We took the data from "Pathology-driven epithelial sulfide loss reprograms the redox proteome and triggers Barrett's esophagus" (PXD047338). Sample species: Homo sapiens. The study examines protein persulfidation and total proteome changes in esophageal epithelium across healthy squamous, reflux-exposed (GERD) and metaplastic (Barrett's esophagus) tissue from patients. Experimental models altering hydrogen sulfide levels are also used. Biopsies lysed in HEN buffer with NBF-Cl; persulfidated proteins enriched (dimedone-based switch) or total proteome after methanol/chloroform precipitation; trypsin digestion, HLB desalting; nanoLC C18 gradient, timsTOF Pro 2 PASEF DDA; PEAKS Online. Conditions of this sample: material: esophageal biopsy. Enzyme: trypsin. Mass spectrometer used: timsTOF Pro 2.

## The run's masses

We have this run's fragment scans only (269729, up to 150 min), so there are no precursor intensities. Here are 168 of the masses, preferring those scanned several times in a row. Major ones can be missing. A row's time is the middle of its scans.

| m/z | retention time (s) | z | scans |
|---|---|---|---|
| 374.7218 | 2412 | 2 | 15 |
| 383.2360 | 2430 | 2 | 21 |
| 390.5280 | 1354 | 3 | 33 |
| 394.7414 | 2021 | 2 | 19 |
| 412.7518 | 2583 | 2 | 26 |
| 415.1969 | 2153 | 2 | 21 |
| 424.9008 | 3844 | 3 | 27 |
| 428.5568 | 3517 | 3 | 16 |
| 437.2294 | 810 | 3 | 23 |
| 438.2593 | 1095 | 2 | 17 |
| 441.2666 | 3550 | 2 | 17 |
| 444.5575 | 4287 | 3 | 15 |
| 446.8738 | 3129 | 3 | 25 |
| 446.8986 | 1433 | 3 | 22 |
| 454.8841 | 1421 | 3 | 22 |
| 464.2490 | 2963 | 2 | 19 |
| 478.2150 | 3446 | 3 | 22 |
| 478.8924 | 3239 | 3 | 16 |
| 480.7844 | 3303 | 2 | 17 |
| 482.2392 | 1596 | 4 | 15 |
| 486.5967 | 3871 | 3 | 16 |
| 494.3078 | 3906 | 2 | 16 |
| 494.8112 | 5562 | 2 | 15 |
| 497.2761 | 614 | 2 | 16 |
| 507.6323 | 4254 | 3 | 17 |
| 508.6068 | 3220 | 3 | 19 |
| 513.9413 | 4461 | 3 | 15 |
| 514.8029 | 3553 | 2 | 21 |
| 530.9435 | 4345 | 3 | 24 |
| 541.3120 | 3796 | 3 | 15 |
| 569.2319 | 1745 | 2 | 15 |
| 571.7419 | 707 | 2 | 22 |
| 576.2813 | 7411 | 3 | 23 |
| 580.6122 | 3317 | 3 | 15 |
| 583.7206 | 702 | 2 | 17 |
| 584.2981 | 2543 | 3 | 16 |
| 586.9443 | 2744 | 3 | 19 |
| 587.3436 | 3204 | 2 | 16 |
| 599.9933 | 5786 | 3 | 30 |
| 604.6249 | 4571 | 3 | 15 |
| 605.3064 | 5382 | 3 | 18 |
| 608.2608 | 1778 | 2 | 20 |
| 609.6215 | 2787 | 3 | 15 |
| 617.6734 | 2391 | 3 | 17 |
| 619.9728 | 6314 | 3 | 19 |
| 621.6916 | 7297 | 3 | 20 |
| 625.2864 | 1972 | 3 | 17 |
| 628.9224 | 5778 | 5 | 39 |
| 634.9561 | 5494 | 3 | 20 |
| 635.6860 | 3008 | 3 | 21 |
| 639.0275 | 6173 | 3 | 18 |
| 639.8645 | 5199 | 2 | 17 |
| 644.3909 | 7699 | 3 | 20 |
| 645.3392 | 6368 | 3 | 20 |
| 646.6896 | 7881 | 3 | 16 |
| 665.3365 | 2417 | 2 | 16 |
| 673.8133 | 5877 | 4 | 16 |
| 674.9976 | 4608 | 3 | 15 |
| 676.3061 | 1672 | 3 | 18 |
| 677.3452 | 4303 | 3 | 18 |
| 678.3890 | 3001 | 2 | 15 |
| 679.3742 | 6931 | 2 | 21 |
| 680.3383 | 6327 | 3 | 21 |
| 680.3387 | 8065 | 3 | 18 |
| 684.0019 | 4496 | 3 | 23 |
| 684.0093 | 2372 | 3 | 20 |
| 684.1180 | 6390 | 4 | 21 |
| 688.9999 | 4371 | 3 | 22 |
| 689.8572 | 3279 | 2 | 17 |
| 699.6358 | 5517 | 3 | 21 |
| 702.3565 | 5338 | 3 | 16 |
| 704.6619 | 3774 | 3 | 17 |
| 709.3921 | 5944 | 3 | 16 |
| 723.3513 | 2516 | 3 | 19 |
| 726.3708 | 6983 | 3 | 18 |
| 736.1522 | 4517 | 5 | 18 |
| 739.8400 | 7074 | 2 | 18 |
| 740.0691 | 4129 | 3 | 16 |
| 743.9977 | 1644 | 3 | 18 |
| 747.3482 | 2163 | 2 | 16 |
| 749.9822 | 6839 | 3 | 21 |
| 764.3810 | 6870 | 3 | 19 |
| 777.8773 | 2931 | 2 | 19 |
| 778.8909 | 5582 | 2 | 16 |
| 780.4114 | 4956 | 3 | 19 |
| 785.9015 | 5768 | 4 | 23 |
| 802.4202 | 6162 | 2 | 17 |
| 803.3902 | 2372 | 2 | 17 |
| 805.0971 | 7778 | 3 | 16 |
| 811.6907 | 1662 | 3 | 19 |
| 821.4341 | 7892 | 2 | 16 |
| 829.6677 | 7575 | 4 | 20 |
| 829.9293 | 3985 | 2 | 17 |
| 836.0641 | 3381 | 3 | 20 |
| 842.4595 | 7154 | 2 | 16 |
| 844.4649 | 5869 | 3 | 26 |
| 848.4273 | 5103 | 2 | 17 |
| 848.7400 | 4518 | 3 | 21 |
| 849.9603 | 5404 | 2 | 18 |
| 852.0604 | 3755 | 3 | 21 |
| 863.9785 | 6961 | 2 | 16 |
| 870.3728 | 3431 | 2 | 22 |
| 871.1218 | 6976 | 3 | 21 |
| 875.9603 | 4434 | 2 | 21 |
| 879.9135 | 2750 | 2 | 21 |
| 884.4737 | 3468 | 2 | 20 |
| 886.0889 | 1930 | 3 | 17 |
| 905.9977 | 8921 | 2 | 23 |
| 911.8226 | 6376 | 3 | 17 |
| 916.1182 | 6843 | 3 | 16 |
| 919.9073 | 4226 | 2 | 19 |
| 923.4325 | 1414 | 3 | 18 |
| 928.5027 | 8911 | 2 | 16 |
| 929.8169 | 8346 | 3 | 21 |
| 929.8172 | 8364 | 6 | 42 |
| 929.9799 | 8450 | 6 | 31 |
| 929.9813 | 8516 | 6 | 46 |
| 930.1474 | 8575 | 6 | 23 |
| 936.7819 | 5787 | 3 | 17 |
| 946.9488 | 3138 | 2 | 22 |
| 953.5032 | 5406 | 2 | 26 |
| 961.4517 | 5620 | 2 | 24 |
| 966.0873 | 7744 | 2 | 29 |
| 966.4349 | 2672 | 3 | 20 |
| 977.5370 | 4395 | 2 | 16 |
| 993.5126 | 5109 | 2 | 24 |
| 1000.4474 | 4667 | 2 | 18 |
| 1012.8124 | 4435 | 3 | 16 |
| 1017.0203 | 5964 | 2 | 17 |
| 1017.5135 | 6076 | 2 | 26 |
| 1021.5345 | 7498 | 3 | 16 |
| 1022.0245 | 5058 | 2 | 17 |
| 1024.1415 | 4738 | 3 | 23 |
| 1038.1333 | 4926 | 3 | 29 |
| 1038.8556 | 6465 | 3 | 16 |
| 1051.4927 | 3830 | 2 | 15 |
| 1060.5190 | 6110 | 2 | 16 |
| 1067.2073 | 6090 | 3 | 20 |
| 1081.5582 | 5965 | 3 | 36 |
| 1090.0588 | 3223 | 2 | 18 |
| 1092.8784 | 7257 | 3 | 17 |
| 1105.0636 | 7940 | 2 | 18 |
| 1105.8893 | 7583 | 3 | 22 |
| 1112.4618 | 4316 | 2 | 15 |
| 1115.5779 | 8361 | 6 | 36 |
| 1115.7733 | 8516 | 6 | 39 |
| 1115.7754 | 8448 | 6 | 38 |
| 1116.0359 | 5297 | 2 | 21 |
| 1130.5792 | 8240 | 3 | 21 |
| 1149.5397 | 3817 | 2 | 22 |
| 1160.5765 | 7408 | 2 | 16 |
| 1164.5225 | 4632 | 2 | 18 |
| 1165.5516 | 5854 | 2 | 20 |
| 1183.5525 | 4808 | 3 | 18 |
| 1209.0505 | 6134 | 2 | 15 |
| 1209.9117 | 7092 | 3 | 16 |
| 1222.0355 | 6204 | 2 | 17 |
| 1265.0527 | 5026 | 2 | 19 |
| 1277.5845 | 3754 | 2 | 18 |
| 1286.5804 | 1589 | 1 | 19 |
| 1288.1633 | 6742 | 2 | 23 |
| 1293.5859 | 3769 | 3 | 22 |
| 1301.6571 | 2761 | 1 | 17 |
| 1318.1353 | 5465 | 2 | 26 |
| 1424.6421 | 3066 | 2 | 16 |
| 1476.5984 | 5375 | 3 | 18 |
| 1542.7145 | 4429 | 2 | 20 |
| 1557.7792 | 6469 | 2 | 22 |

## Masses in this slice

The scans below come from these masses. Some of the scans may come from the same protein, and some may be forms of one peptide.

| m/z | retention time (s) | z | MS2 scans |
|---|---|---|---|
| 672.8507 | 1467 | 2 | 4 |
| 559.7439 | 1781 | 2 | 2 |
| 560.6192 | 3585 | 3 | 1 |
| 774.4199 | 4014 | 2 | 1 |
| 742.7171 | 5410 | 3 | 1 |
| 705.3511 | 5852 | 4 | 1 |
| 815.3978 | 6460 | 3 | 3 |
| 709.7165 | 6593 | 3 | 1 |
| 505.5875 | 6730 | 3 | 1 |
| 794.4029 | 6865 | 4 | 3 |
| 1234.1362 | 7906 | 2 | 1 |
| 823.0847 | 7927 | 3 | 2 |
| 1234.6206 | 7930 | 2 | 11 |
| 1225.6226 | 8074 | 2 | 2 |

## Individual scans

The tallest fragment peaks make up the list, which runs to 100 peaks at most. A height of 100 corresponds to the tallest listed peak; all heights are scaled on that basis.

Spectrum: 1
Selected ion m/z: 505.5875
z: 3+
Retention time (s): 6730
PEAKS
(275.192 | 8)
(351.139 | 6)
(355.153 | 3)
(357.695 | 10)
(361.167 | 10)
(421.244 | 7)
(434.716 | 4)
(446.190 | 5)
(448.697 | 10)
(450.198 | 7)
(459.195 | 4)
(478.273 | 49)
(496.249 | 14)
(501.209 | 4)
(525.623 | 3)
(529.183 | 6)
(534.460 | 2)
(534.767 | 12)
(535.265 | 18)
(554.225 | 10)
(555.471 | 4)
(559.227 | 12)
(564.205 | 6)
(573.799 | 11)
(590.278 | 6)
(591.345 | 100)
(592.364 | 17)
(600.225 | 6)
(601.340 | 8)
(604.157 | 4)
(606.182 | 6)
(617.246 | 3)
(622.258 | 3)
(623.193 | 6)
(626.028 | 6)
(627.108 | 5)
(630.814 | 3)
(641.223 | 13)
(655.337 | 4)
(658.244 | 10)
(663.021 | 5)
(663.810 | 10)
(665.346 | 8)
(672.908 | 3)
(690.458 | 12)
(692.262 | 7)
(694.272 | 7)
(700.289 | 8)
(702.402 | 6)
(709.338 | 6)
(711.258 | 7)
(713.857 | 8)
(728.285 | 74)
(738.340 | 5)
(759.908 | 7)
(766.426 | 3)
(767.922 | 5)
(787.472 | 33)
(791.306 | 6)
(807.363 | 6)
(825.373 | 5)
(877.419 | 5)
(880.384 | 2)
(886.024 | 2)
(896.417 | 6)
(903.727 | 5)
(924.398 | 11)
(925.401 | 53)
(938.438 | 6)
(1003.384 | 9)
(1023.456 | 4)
Peptide candidates: none found

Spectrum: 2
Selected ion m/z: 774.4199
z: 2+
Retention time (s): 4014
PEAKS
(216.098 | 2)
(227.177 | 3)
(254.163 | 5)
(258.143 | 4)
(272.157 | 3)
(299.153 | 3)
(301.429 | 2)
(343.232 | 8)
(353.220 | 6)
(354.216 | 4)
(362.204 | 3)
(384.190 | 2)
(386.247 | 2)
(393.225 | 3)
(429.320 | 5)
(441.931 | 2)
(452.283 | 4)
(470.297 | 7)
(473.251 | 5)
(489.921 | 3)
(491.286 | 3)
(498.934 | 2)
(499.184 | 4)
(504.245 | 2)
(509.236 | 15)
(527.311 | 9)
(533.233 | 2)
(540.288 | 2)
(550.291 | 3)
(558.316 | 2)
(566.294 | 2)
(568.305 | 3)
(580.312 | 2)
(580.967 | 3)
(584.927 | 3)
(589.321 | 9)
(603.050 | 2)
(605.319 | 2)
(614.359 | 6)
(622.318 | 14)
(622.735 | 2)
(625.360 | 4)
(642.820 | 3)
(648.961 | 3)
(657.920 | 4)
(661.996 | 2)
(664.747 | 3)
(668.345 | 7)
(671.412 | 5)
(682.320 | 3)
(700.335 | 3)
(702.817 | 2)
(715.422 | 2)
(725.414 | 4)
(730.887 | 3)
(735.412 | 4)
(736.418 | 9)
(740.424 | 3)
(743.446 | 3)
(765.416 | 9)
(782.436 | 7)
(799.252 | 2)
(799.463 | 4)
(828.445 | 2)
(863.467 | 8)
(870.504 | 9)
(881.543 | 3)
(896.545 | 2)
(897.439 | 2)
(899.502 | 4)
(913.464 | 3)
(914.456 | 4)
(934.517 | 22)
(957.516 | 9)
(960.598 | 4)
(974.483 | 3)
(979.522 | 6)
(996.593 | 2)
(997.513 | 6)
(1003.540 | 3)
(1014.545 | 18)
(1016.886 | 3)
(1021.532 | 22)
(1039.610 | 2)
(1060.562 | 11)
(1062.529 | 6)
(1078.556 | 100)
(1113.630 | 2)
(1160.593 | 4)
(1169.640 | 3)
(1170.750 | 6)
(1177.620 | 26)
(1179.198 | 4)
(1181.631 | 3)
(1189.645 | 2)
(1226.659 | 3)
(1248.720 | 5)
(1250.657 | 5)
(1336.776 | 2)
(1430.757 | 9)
Peptide candidates:
1. VLSAVGSAQLLM[Oxidation]SQK (99%)
Identified fragments:
362.204  y3
509.236  y4
622.318  y5
735.412  y6
863.467  y7
934.517  y8
1021.532  y9
1078.556  y10
1177.620  y11
589.321  y11²⁺
668.345  y13²⁺
470.297  b5
527.311  b6
614.359  b7
1039.610  b11
258.143  y2-NH3
671.412  y6-CH4SO
799.463  y7-CH4SO
870.504  y8-CH4SO
1003.540  y9-H2O
1060.562  y10-H2O
1113.630  y11-CH4SO
1160.593  y11-NH3
580.312  y11-H2O²⁺
1430.757  y14-H2O
353.220  b4-H2O
452.283  b5-H2O
1169.640  b12-NH3
765.416  parent-H2O²⁺
216.098  internal SQ
227.177  internal LL

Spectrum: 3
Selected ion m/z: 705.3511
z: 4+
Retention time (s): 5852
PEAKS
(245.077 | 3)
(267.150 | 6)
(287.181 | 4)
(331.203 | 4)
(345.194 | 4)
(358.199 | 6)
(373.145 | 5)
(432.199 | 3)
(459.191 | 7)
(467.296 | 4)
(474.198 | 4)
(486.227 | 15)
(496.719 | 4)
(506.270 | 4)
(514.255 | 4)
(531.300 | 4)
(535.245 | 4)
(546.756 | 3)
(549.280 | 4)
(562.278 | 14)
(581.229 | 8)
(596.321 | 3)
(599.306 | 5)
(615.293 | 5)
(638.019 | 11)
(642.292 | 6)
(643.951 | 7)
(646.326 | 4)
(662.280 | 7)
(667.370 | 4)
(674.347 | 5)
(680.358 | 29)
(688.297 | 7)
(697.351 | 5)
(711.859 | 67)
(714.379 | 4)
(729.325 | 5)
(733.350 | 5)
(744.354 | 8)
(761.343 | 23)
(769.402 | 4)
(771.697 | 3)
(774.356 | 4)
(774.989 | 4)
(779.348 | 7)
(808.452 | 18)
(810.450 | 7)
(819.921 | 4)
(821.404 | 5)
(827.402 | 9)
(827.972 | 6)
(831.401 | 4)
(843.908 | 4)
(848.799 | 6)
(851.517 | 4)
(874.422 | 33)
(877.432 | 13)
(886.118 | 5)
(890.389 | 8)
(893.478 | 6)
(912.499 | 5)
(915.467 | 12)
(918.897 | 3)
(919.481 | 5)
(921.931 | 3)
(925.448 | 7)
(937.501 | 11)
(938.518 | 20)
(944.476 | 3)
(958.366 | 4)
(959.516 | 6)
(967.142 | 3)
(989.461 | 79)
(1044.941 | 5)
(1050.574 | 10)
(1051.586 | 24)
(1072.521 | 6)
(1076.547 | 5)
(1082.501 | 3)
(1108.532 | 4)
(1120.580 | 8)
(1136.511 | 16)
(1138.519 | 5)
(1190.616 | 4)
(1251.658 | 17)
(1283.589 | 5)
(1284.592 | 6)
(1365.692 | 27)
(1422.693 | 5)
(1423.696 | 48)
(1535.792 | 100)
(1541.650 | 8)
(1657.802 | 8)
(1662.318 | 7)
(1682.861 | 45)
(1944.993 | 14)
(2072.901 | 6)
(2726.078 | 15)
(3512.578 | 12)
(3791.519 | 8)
Peptide candidates:
1. VM[Oxidation]KGVDDLDFFIGDEAIEKPTYATK (99%)
Identified fragments:
680.358  y6
808.452  y7
937.501  y8
1050.574  y9
1365.692  y12
1422.693  y13
711.859  y13²⁺
1535.792  y14
1682.861  y15
915.467  y16²⁺
1944.993  y17
531.300  b5
646.326  b6
761.343  b7
874.422  b8
989.461  b9
1136.511  b10
1283.589  b11
642.292  b11²⁺
919.481  y8-H2O
674.347  y12-H2O²⁺
467.296  b5-CH4SO
697.351  b7-CH4SO
486.227  b9-H2O²⁺
1072.521  b10-CH4SO
733.350  a7
1108.532  a10
245.077  internal DE
1284.592  b11 iso1

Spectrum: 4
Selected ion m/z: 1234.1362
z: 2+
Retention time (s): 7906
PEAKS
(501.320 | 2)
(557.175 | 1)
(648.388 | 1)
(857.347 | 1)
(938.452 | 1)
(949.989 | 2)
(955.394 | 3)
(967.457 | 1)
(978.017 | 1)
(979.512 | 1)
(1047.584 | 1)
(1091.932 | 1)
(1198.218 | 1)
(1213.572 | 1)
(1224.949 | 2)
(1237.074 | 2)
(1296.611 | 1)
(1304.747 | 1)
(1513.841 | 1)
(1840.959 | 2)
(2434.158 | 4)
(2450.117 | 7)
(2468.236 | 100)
Peptide candidates:
1. GLDLNGGPDDPLQQTGQLFGGLVR (90%)
Identified fragments:
501.320  y5
648.388  y6
1047.584  y10
1513.841  y14
1840.959  y17
978.017  y19²⁺

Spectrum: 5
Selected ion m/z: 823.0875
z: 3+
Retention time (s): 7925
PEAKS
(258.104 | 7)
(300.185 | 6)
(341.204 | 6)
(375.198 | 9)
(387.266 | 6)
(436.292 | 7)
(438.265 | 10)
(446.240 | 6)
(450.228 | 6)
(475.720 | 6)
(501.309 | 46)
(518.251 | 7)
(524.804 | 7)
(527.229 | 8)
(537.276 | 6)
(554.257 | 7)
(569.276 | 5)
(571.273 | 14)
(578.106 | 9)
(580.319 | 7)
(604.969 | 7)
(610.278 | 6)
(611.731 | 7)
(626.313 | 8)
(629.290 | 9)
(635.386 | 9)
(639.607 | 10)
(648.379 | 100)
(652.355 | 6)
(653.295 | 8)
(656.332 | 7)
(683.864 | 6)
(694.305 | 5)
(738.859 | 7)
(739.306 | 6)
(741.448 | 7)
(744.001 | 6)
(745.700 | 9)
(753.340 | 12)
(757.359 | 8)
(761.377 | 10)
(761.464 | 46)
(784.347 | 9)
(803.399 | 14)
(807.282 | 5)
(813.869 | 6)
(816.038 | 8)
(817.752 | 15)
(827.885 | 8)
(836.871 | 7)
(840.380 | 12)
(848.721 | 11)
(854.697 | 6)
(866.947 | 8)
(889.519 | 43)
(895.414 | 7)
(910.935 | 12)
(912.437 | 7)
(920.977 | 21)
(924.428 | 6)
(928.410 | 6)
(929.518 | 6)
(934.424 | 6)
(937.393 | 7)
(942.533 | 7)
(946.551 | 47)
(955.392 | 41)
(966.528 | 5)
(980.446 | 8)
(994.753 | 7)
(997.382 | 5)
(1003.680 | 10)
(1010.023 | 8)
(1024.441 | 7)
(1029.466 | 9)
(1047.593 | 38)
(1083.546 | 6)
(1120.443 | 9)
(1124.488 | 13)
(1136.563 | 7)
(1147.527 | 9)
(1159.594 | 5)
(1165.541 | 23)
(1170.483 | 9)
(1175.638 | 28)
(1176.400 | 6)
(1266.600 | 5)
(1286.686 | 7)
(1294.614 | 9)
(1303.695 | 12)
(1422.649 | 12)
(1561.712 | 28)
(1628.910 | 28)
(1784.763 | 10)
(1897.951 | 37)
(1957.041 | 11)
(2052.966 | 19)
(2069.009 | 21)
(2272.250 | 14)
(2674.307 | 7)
The same neutral mass as scan 4, at another charge and at about the same time. Shared peaks include scan 4's y5, y6 and y10.
Peptide candidates:
1. GLDLNGGPDDPLQQTGQLFGGLVR (99%)
Identified fragments:
387.266  y3
501.309  y5
648.379  y6
761.464  y7
889.519  y8
946.551  y9
1047.593  y10
1175.638  y11
1303.695  y12
652.355  y12²⁺
920.977  y17²⁺
1897.951  y18
2069.009  y20
929.518  y9-NH3
1286.686  y12-NH3
610.278  b7-NH3
937.393  b10-NH3
1147.527  b12-NH3
1561.712  b16-NH3
375.198  internal LFGG
446.240  internal GQLF

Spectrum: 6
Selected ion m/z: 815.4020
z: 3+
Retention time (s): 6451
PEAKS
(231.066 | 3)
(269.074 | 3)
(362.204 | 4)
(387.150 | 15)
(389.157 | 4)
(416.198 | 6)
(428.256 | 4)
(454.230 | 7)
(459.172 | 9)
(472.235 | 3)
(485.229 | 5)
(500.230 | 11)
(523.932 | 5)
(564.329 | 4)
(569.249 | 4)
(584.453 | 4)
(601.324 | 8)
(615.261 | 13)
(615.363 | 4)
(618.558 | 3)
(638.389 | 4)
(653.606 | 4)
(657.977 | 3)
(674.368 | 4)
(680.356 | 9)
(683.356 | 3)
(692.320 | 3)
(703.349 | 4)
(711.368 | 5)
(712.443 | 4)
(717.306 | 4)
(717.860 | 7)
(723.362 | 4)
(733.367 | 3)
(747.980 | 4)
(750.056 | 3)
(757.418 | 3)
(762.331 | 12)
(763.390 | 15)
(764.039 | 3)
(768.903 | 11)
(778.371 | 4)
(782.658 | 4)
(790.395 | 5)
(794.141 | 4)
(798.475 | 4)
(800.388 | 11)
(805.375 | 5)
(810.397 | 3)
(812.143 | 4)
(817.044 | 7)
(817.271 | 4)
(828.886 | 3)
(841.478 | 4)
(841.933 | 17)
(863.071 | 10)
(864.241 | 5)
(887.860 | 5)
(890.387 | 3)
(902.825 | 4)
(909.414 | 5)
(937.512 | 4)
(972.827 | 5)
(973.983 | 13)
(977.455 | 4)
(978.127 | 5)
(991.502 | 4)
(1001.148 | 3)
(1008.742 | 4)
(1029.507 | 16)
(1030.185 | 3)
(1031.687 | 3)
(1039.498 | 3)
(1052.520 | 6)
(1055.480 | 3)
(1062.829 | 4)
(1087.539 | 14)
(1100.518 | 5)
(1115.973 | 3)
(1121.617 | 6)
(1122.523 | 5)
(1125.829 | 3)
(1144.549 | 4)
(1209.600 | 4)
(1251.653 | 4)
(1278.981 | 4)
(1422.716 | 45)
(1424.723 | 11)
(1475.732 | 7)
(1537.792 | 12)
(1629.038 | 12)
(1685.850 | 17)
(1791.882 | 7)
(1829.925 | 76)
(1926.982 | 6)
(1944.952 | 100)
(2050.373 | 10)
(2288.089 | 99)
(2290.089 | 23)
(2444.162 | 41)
Against scan 3, this peptide measures about 374.19 Da lighter. The peaks in common include scan 3's y6, y13 and y17. Moved by the same mass: that scan's b7 to 387.150 (b4 here), b8 to 500.230 (b5 here), b9 to 615.261 (b6 here), b10 to 762.331 (b7 here).
Peptide candidates:
1. GVDDLDFFIGDEAIEKPTYATK (99%)
Identified fragments:
680.356  y6
1121.617  y10
683.356  y12²⁺
1422.716  y13
841.933  y15²⁺
1829.925  y16
1944.952  y17
1029.507  y18²⁺
2288.089  y20
1144.549  y20²⁺
387.150  b4
500.230  b5
615.261  b6
762.331  b7
703.349  y13-NH3²⁺
459.172  internal DDLD

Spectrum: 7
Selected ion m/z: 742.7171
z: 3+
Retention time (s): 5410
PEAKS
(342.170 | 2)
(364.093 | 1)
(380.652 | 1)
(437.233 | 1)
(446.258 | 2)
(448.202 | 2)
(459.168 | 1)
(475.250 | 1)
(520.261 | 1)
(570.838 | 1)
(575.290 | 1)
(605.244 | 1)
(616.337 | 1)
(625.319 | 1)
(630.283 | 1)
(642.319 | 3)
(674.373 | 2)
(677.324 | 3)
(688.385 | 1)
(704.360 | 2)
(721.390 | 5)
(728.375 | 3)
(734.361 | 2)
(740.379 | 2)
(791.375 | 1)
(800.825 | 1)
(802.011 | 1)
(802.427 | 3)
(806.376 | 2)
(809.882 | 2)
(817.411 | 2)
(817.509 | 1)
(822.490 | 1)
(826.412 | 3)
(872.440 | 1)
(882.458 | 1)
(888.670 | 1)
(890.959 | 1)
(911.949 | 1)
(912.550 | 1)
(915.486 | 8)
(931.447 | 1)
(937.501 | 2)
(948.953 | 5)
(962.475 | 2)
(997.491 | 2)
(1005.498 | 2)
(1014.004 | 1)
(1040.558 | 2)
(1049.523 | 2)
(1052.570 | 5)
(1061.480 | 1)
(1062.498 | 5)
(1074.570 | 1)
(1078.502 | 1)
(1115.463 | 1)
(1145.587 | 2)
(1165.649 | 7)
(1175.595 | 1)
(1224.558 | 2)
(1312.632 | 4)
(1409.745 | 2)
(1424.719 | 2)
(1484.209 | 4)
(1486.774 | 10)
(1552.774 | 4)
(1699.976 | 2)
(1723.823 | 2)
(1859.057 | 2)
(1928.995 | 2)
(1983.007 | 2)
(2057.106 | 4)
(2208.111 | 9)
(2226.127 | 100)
Peptide candidates:
1. KAM[Oxidation]EVEIEDLHLQIDDIAK (90%)
Identified fragments:
446.258  y4
674.373  y6
802.427  y7
1052.570  y9
1165.649  y10
1409.745  y12
1014.004  y17²⁺
1049.523  y18²⁺
575.290  b5
817.411  b7
1061.480  b9
1424.719  b12
1552.774  b13
890.959  b15²⁺
1005.498  y17-NH3²⁺
882.458  b8-CH4SO
997.491  b9-CH4SO
2226.127  parent

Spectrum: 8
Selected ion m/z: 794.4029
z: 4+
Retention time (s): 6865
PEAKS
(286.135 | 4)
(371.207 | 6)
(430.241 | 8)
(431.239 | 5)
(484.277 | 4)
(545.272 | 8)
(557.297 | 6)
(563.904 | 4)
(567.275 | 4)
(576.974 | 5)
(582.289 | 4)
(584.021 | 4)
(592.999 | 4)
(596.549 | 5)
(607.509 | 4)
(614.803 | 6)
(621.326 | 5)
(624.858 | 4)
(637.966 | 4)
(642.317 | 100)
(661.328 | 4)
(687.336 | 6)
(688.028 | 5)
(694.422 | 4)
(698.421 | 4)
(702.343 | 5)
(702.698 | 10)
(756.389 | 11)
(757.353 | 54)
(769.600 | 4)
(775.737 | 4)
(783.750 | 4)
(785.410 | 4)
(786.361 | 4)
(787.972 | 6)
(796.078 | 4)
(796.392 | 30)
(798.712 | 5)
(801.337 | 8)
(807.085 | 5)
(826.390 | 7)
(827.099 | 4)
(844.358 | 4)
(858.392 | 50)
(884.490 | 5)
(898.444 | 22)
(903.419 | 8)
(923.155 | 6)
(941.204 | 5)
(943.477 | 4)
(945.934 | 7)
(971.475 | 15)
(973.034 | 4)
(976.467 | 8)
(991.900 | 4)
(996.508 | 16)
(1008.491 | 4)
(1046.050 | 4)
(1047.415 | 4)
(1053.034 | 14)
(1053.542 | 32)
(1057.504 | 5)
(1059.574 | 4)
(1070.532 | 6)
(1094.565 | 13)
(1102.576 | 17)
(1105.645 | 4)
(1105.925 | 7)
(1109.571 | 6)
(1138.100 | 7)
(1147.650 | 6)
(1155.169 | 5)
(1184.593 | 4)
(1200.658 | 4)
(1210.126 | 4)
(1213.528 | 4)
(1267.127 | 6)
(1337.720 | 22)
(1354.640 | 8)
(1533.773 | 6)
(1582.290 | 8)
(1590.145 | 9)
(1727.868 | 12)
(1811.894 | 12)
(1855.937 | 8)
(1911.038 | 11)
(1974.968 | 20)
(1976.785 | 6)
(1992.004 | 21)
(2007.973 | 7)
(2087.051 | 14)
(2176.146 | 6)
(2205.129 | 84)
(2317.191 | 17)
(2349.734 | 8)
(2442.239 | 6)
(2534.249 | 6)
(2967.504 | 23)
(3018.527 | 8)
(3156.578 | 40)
Peptide candidates:
1. NRPTSISWDGLDSGKLYTLVLTDPDAPSR (90%)
Identified fragments:
430.241  y4
545.272  y5
642.317  y6
757.353  y7
858.392  y8
971.475  y9
1070.532  y10
1059.574  y20²⁺
1210.126  y22²⁺
807.085  y22³⁺
756.389  b7
1057.504  b9
1727.868  b16
1992.004  b18
996.508  b18²⁺
1053.034  b19²⁺
1102.576  b20²⁺
2317.191  b21
1267.127  b23²⁺
1053.542  y10-NH3
1974.968  b18-NH3
2087.051  b19-H2O

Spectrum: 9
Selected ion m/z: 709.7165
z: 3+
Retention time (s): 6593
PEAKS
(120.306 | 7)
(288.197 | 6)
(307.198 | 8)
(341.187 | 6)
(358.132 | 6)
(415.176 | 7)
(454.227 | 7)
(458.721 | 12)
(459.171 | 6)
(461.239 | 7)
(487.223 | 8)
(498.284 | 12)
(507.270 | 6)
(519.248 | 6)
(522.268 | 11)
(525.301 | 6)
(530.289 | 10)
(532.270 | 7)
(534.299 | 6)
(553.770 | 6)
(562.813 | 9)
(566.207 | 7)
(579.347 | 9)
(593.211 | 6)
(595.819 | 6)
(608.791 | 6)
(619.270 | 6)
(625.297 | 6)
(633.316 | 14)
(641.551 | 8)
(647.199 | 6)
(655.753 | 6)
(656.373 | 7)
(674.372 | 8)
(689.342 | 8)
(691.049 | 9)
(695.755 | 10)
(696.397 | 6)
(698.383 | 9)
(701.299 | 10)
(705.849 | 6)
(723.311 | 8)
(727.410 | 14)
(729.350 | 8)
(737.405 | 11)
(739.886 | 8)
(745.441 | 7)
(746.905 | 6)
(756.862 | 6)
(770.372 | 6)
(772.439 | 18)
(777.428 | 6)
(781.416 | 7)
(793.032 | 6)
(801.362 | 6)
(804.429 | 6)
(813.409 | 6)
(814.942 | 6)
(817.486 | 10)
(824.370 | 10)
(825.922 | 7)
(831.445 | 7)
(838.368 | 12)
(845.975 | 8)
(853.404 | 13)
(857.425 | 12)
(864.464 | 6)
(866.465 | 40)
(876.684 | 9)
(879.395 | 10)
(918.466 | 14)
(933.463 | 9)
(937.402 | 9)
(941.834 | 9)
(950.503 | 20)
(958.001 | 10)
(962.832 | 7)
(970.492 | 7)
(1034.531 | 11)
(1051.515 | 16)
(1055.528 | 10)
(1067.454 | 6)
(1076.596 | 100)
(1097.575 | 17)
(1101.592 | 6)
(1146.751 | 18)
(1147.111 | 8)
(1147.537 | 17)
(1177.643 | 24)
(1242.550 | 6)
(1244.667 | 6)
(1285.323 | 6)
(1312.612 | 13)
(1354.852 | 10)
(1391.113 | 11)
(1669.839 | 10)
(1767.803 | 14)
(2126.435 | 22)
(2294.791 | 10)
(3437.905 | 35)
Peptide candidates:
1. VKTYTDELTPIESAVSVFK (90%)
Identified fragments:
579.347  y5
737.405  y7
866.465  y8
1076.596  y10
1177.643  y11
1051.515  b9
530.289  y10-NH3²⁺
933.463  b8-NH3

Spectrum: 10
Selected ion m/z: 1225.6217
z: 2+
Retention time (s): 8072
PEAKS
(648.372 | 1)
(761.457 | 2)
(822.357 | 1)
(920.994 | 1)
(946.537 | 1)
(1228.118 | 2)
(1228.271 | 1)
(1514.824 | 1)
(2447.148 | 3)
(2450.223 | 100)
Peptide candidates:
1. GLDLN[Ammonia-loss]GGPDDPLQQTGQLFGGLVR (30%)
Identified fragments:
648.372  y6
761.457  y7
946.537  y9
822.357  b9

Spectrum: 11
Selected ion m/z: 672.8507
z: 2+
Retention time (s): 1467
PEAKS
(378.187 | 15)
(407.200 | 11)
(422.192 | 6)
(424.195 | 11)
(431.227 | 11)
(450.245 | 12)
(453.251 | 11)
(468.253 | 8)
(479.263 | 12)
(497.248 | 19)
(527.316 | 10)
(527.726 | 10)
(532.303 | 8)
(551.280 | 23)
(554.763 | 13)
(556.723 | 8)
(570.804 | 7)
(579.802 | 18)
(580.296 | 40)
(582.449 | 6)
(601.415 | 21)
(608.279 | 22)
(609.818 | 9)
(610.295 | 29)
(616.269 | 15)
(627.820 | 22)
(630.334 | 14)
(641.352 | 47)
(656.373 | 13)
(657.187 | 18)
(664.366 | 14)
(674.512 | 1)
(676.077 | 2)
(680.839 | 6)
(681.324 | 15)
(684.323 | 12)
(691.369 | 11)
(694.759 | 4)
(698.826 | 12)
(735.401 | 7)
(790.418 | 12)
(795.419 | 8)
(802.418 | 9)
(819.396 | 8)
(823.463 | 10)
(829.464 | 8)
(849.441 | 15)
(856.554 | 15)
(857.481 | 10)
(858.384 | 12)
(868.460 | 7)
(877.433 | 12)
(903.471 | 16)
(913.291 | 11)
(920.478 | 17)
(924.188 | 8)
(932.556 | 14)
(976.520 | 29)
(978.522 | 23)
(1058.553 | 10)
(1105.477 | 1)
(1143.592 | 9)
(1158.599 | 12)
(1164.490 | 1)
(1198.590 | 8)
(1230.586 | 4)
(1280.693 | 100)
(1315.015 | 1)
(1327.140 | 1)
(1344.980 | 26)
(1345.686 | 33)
Peptide candidates:
1. SVTHANALTVM[Oxidation]GK (99%)
Identified fragments:
450.245  y4
551.280  y5
664.366  y6
735.401  y7
849.441  y8
920.478  y9
1158.599  y11
579.802  y11²⁺
610.295  b6
681.324  b7
1198.590  b12
903.471  y9-NH3
570.804  y11-H2O²⁺
407.200  b4-H2O
877.433  b9-H2O
976.520  b10-H2O
424.195  internal THAN

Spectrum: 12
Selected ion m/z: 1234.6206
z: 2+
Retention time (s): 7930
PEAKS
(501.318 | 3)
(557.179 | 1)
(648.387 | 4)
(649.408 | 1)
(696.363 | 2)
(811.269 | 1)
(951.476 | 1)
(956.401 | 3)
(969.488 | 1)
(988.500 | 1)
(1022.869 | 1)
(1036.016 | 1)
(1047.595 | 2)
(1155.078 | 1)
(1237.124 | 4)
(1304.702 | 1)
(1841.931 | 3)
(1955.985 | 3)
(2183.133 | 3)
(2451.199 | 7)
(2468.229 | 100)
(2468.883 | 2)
Peptide candidates:
1. GLDLNGGPDDPLQQ[Deamidated]TGQLFGGLVR (45%)
2. GLDLNGGPDDPLQ[Deamidated]QTGQLFGGLVR (40%)
Too few site-determining ions to place the modification firmly.
Identified fragments (first sequence):
501.318  y5
648.387  y6
1047.595  y10
1304.702  y12
1841.931  y17
1955.985  y19
2183.133  y21
969.488  y19-H2O²⁺

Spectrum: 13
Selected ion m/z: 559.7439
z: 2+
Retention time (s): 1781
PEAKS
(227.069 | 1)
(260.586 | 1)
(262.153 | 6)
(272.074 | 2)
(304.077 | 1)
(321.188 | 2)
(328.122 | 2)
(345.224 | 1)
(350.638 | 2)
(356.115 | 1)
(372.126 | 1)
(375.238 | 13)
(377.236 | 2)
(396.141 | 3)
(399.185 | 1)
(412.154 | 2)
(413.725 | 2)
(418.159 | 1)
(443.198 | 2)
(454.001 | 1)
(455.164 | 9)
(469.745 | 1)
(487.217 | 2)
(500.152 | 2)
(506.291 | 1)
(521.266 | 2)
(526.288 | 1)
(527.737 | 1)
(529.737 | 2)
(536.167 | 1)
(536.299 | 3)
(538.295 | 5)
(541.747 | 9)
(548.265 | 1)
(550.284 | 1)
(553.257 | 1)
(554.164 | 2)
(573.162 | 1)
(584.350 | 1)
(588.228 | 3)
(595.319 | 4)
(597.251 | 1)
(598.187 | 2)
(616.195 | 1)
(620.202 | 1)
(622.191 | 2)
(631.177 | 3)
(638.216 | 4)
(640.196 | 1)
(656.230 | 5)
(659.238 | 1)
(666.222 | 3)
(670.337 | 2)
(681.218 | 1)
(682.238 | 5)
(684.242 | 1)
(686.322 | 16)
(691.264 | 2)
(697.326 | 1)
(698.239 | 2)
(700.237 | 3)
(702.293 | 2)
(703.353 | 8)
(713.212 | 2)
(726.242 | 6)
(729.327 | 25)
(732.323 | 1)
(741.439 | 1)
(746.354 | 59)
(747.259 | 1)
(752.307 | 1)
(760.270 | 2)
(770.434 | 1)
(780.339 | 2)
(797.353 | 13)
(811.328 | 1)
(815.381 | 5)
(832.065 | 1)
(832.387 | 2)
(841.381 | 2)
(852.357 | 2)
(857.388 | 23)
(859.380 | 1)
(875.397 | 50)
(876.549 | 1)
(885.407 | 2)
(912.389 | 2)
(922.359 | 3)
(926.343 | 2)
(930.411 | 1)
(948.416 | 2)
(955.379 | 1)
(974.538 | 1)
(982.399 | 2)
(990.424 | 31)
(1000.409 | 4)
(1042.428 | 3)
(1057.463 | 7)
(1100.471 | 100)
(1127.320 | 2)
Peptide candidates:
1. QDDGQDRER (80%)
Identified fragments:
703.353  y5
875.397  y7
990.424  y8
659.238  b6
686.322  y5-NH3
857.388  y7-H2O
227.069  b2-NH3
926.343  b8-H2O

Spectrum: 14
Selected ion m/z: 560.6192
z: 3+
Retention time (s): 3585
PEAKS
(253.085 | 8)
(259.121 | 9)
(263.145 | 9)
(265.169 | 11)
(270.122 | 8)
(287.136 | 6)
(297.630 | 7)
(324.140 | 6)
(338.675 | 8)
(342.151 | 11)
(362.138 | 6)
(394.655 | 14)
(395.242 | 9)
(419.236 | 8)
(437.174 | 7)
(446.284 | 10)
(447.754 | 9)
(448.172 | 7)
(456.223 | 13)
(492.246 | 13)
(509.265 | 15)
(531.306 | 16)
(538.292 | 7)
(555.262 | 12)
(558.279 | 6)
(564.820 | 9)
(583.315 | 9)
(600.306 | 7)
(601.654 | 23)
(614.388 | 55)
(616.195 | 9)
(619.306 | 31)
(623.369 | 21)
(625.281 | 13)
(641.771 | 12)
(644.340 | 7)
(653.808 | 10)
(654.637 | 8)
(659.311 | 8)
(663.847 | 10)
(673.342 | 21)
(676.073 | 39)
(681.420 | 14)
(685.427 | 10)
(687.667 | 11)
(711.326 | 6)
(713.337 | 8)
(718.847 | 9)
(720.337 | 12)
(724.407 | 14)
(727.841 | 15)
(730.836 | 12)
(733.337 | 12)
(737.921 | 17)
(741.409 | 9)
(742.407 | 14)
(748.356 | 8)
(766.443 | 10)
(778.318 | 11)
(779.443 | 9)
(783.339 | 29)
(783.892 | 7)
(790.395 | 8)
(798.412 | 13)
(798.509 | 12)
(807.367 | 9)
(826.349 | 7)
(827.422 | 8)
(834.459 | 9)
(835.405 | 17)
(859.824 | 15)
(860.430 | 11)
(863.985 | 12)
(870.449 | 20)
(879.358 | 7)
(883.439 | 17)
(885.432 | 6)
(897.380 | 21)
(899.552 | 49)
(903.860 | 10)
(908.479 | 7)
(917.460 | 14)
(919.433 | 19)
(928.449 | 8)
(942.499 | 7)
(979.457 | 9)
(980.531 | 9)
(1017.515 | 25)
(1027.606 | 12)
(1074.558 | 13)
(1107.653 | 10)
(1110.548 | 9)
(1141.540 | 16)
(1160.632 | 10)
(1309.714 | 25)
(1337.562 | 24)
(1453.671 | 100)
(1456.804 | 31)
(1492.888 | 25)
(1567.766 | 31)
Peptide candidates:
1. ILTDYGFEGHPFRK (99%)
Identified fragments:
741.409  y6
870.449  y7
1017.515  y8
509.265  y8²⁺
1074.558  y9
619.306  y10²⁺
1453.671  y12
783.892  y13²⁺

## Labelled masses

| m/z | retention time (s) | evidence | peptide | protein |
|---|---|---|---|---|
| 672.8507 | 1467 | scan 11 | SVTHANALTVM[Oxidation]GK | SLC4A1 |
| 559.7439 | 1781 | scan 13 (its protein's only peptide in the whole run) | QDDGQDRER (uncertain) | TPCN2, if the peptide is right (rests on one peptide) |
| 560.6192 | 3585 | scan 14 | ILTDYGFEGHPFRK | NDUFS3 |
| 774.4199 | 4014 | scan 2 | VLSAVGSAQLLM[Oxidation]SQK | DLGAP4 |
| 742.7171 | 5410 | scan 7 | KAM[Oxidation]EVEIEDLHLQIDDIAK | MYO18A |
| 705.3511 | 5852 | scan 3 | VM[Oxidation]KGVDDLDFFIGDEAIEKPTYATK | ACTR3 |
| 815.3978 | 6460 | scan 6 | GVDDLDFFIGDEAIEKPTYATK | ACTR3 |
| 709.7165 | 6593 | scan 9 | VKTYTDELTPIESAVSVFK | NDUFS3 |
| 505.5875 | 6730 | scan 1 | unassigned | - |
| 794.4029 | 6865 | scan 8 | NRPTSISWDGLDSGKLYTLVLTDPDAPSR | PEBP1 |
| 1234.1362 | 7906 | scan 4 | GLDLNGGPDDPLQQTGQLFGGLVR | SLC4A1 |
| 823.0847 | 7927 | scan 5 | GLDLNGGPDDPLQQTGQLFGGLVR | SLC4A1 |
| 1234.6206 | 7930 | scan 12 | GLDLNGGPDDPLQQ[Deamidated]TGQLFGGLVR (site uncertain) | SLC4A1 |
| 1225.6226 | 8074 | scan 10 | GLDLN[Ammonia-loss]GGPDDPLQQTGQLFGGLVR (only a guess) | SLC4A1, if the peptide is right |

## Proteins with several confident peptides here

- Scans 3 and 6: 2 peptides of Actin-related protein 3 (ACTR3, P61158). These scans cover residues 51-75 of its 418 residues.
- Scans 4, 5, 11 and 12: 2 peptides of Band 3 anion transport protein (SLC4A1, P02730). These scans cover residues 361-384 and 731-743 of its 911 residues. Scan 10 may belong here too.
- Scans 9 and 14: 2 peptides of NADH dehydrogenase [ubiquinone] iron-sulfur protein 3, mitochondrial (NDUFS3, O75489). These scans cover residues 143-161 and 187-200 of its 264 residues.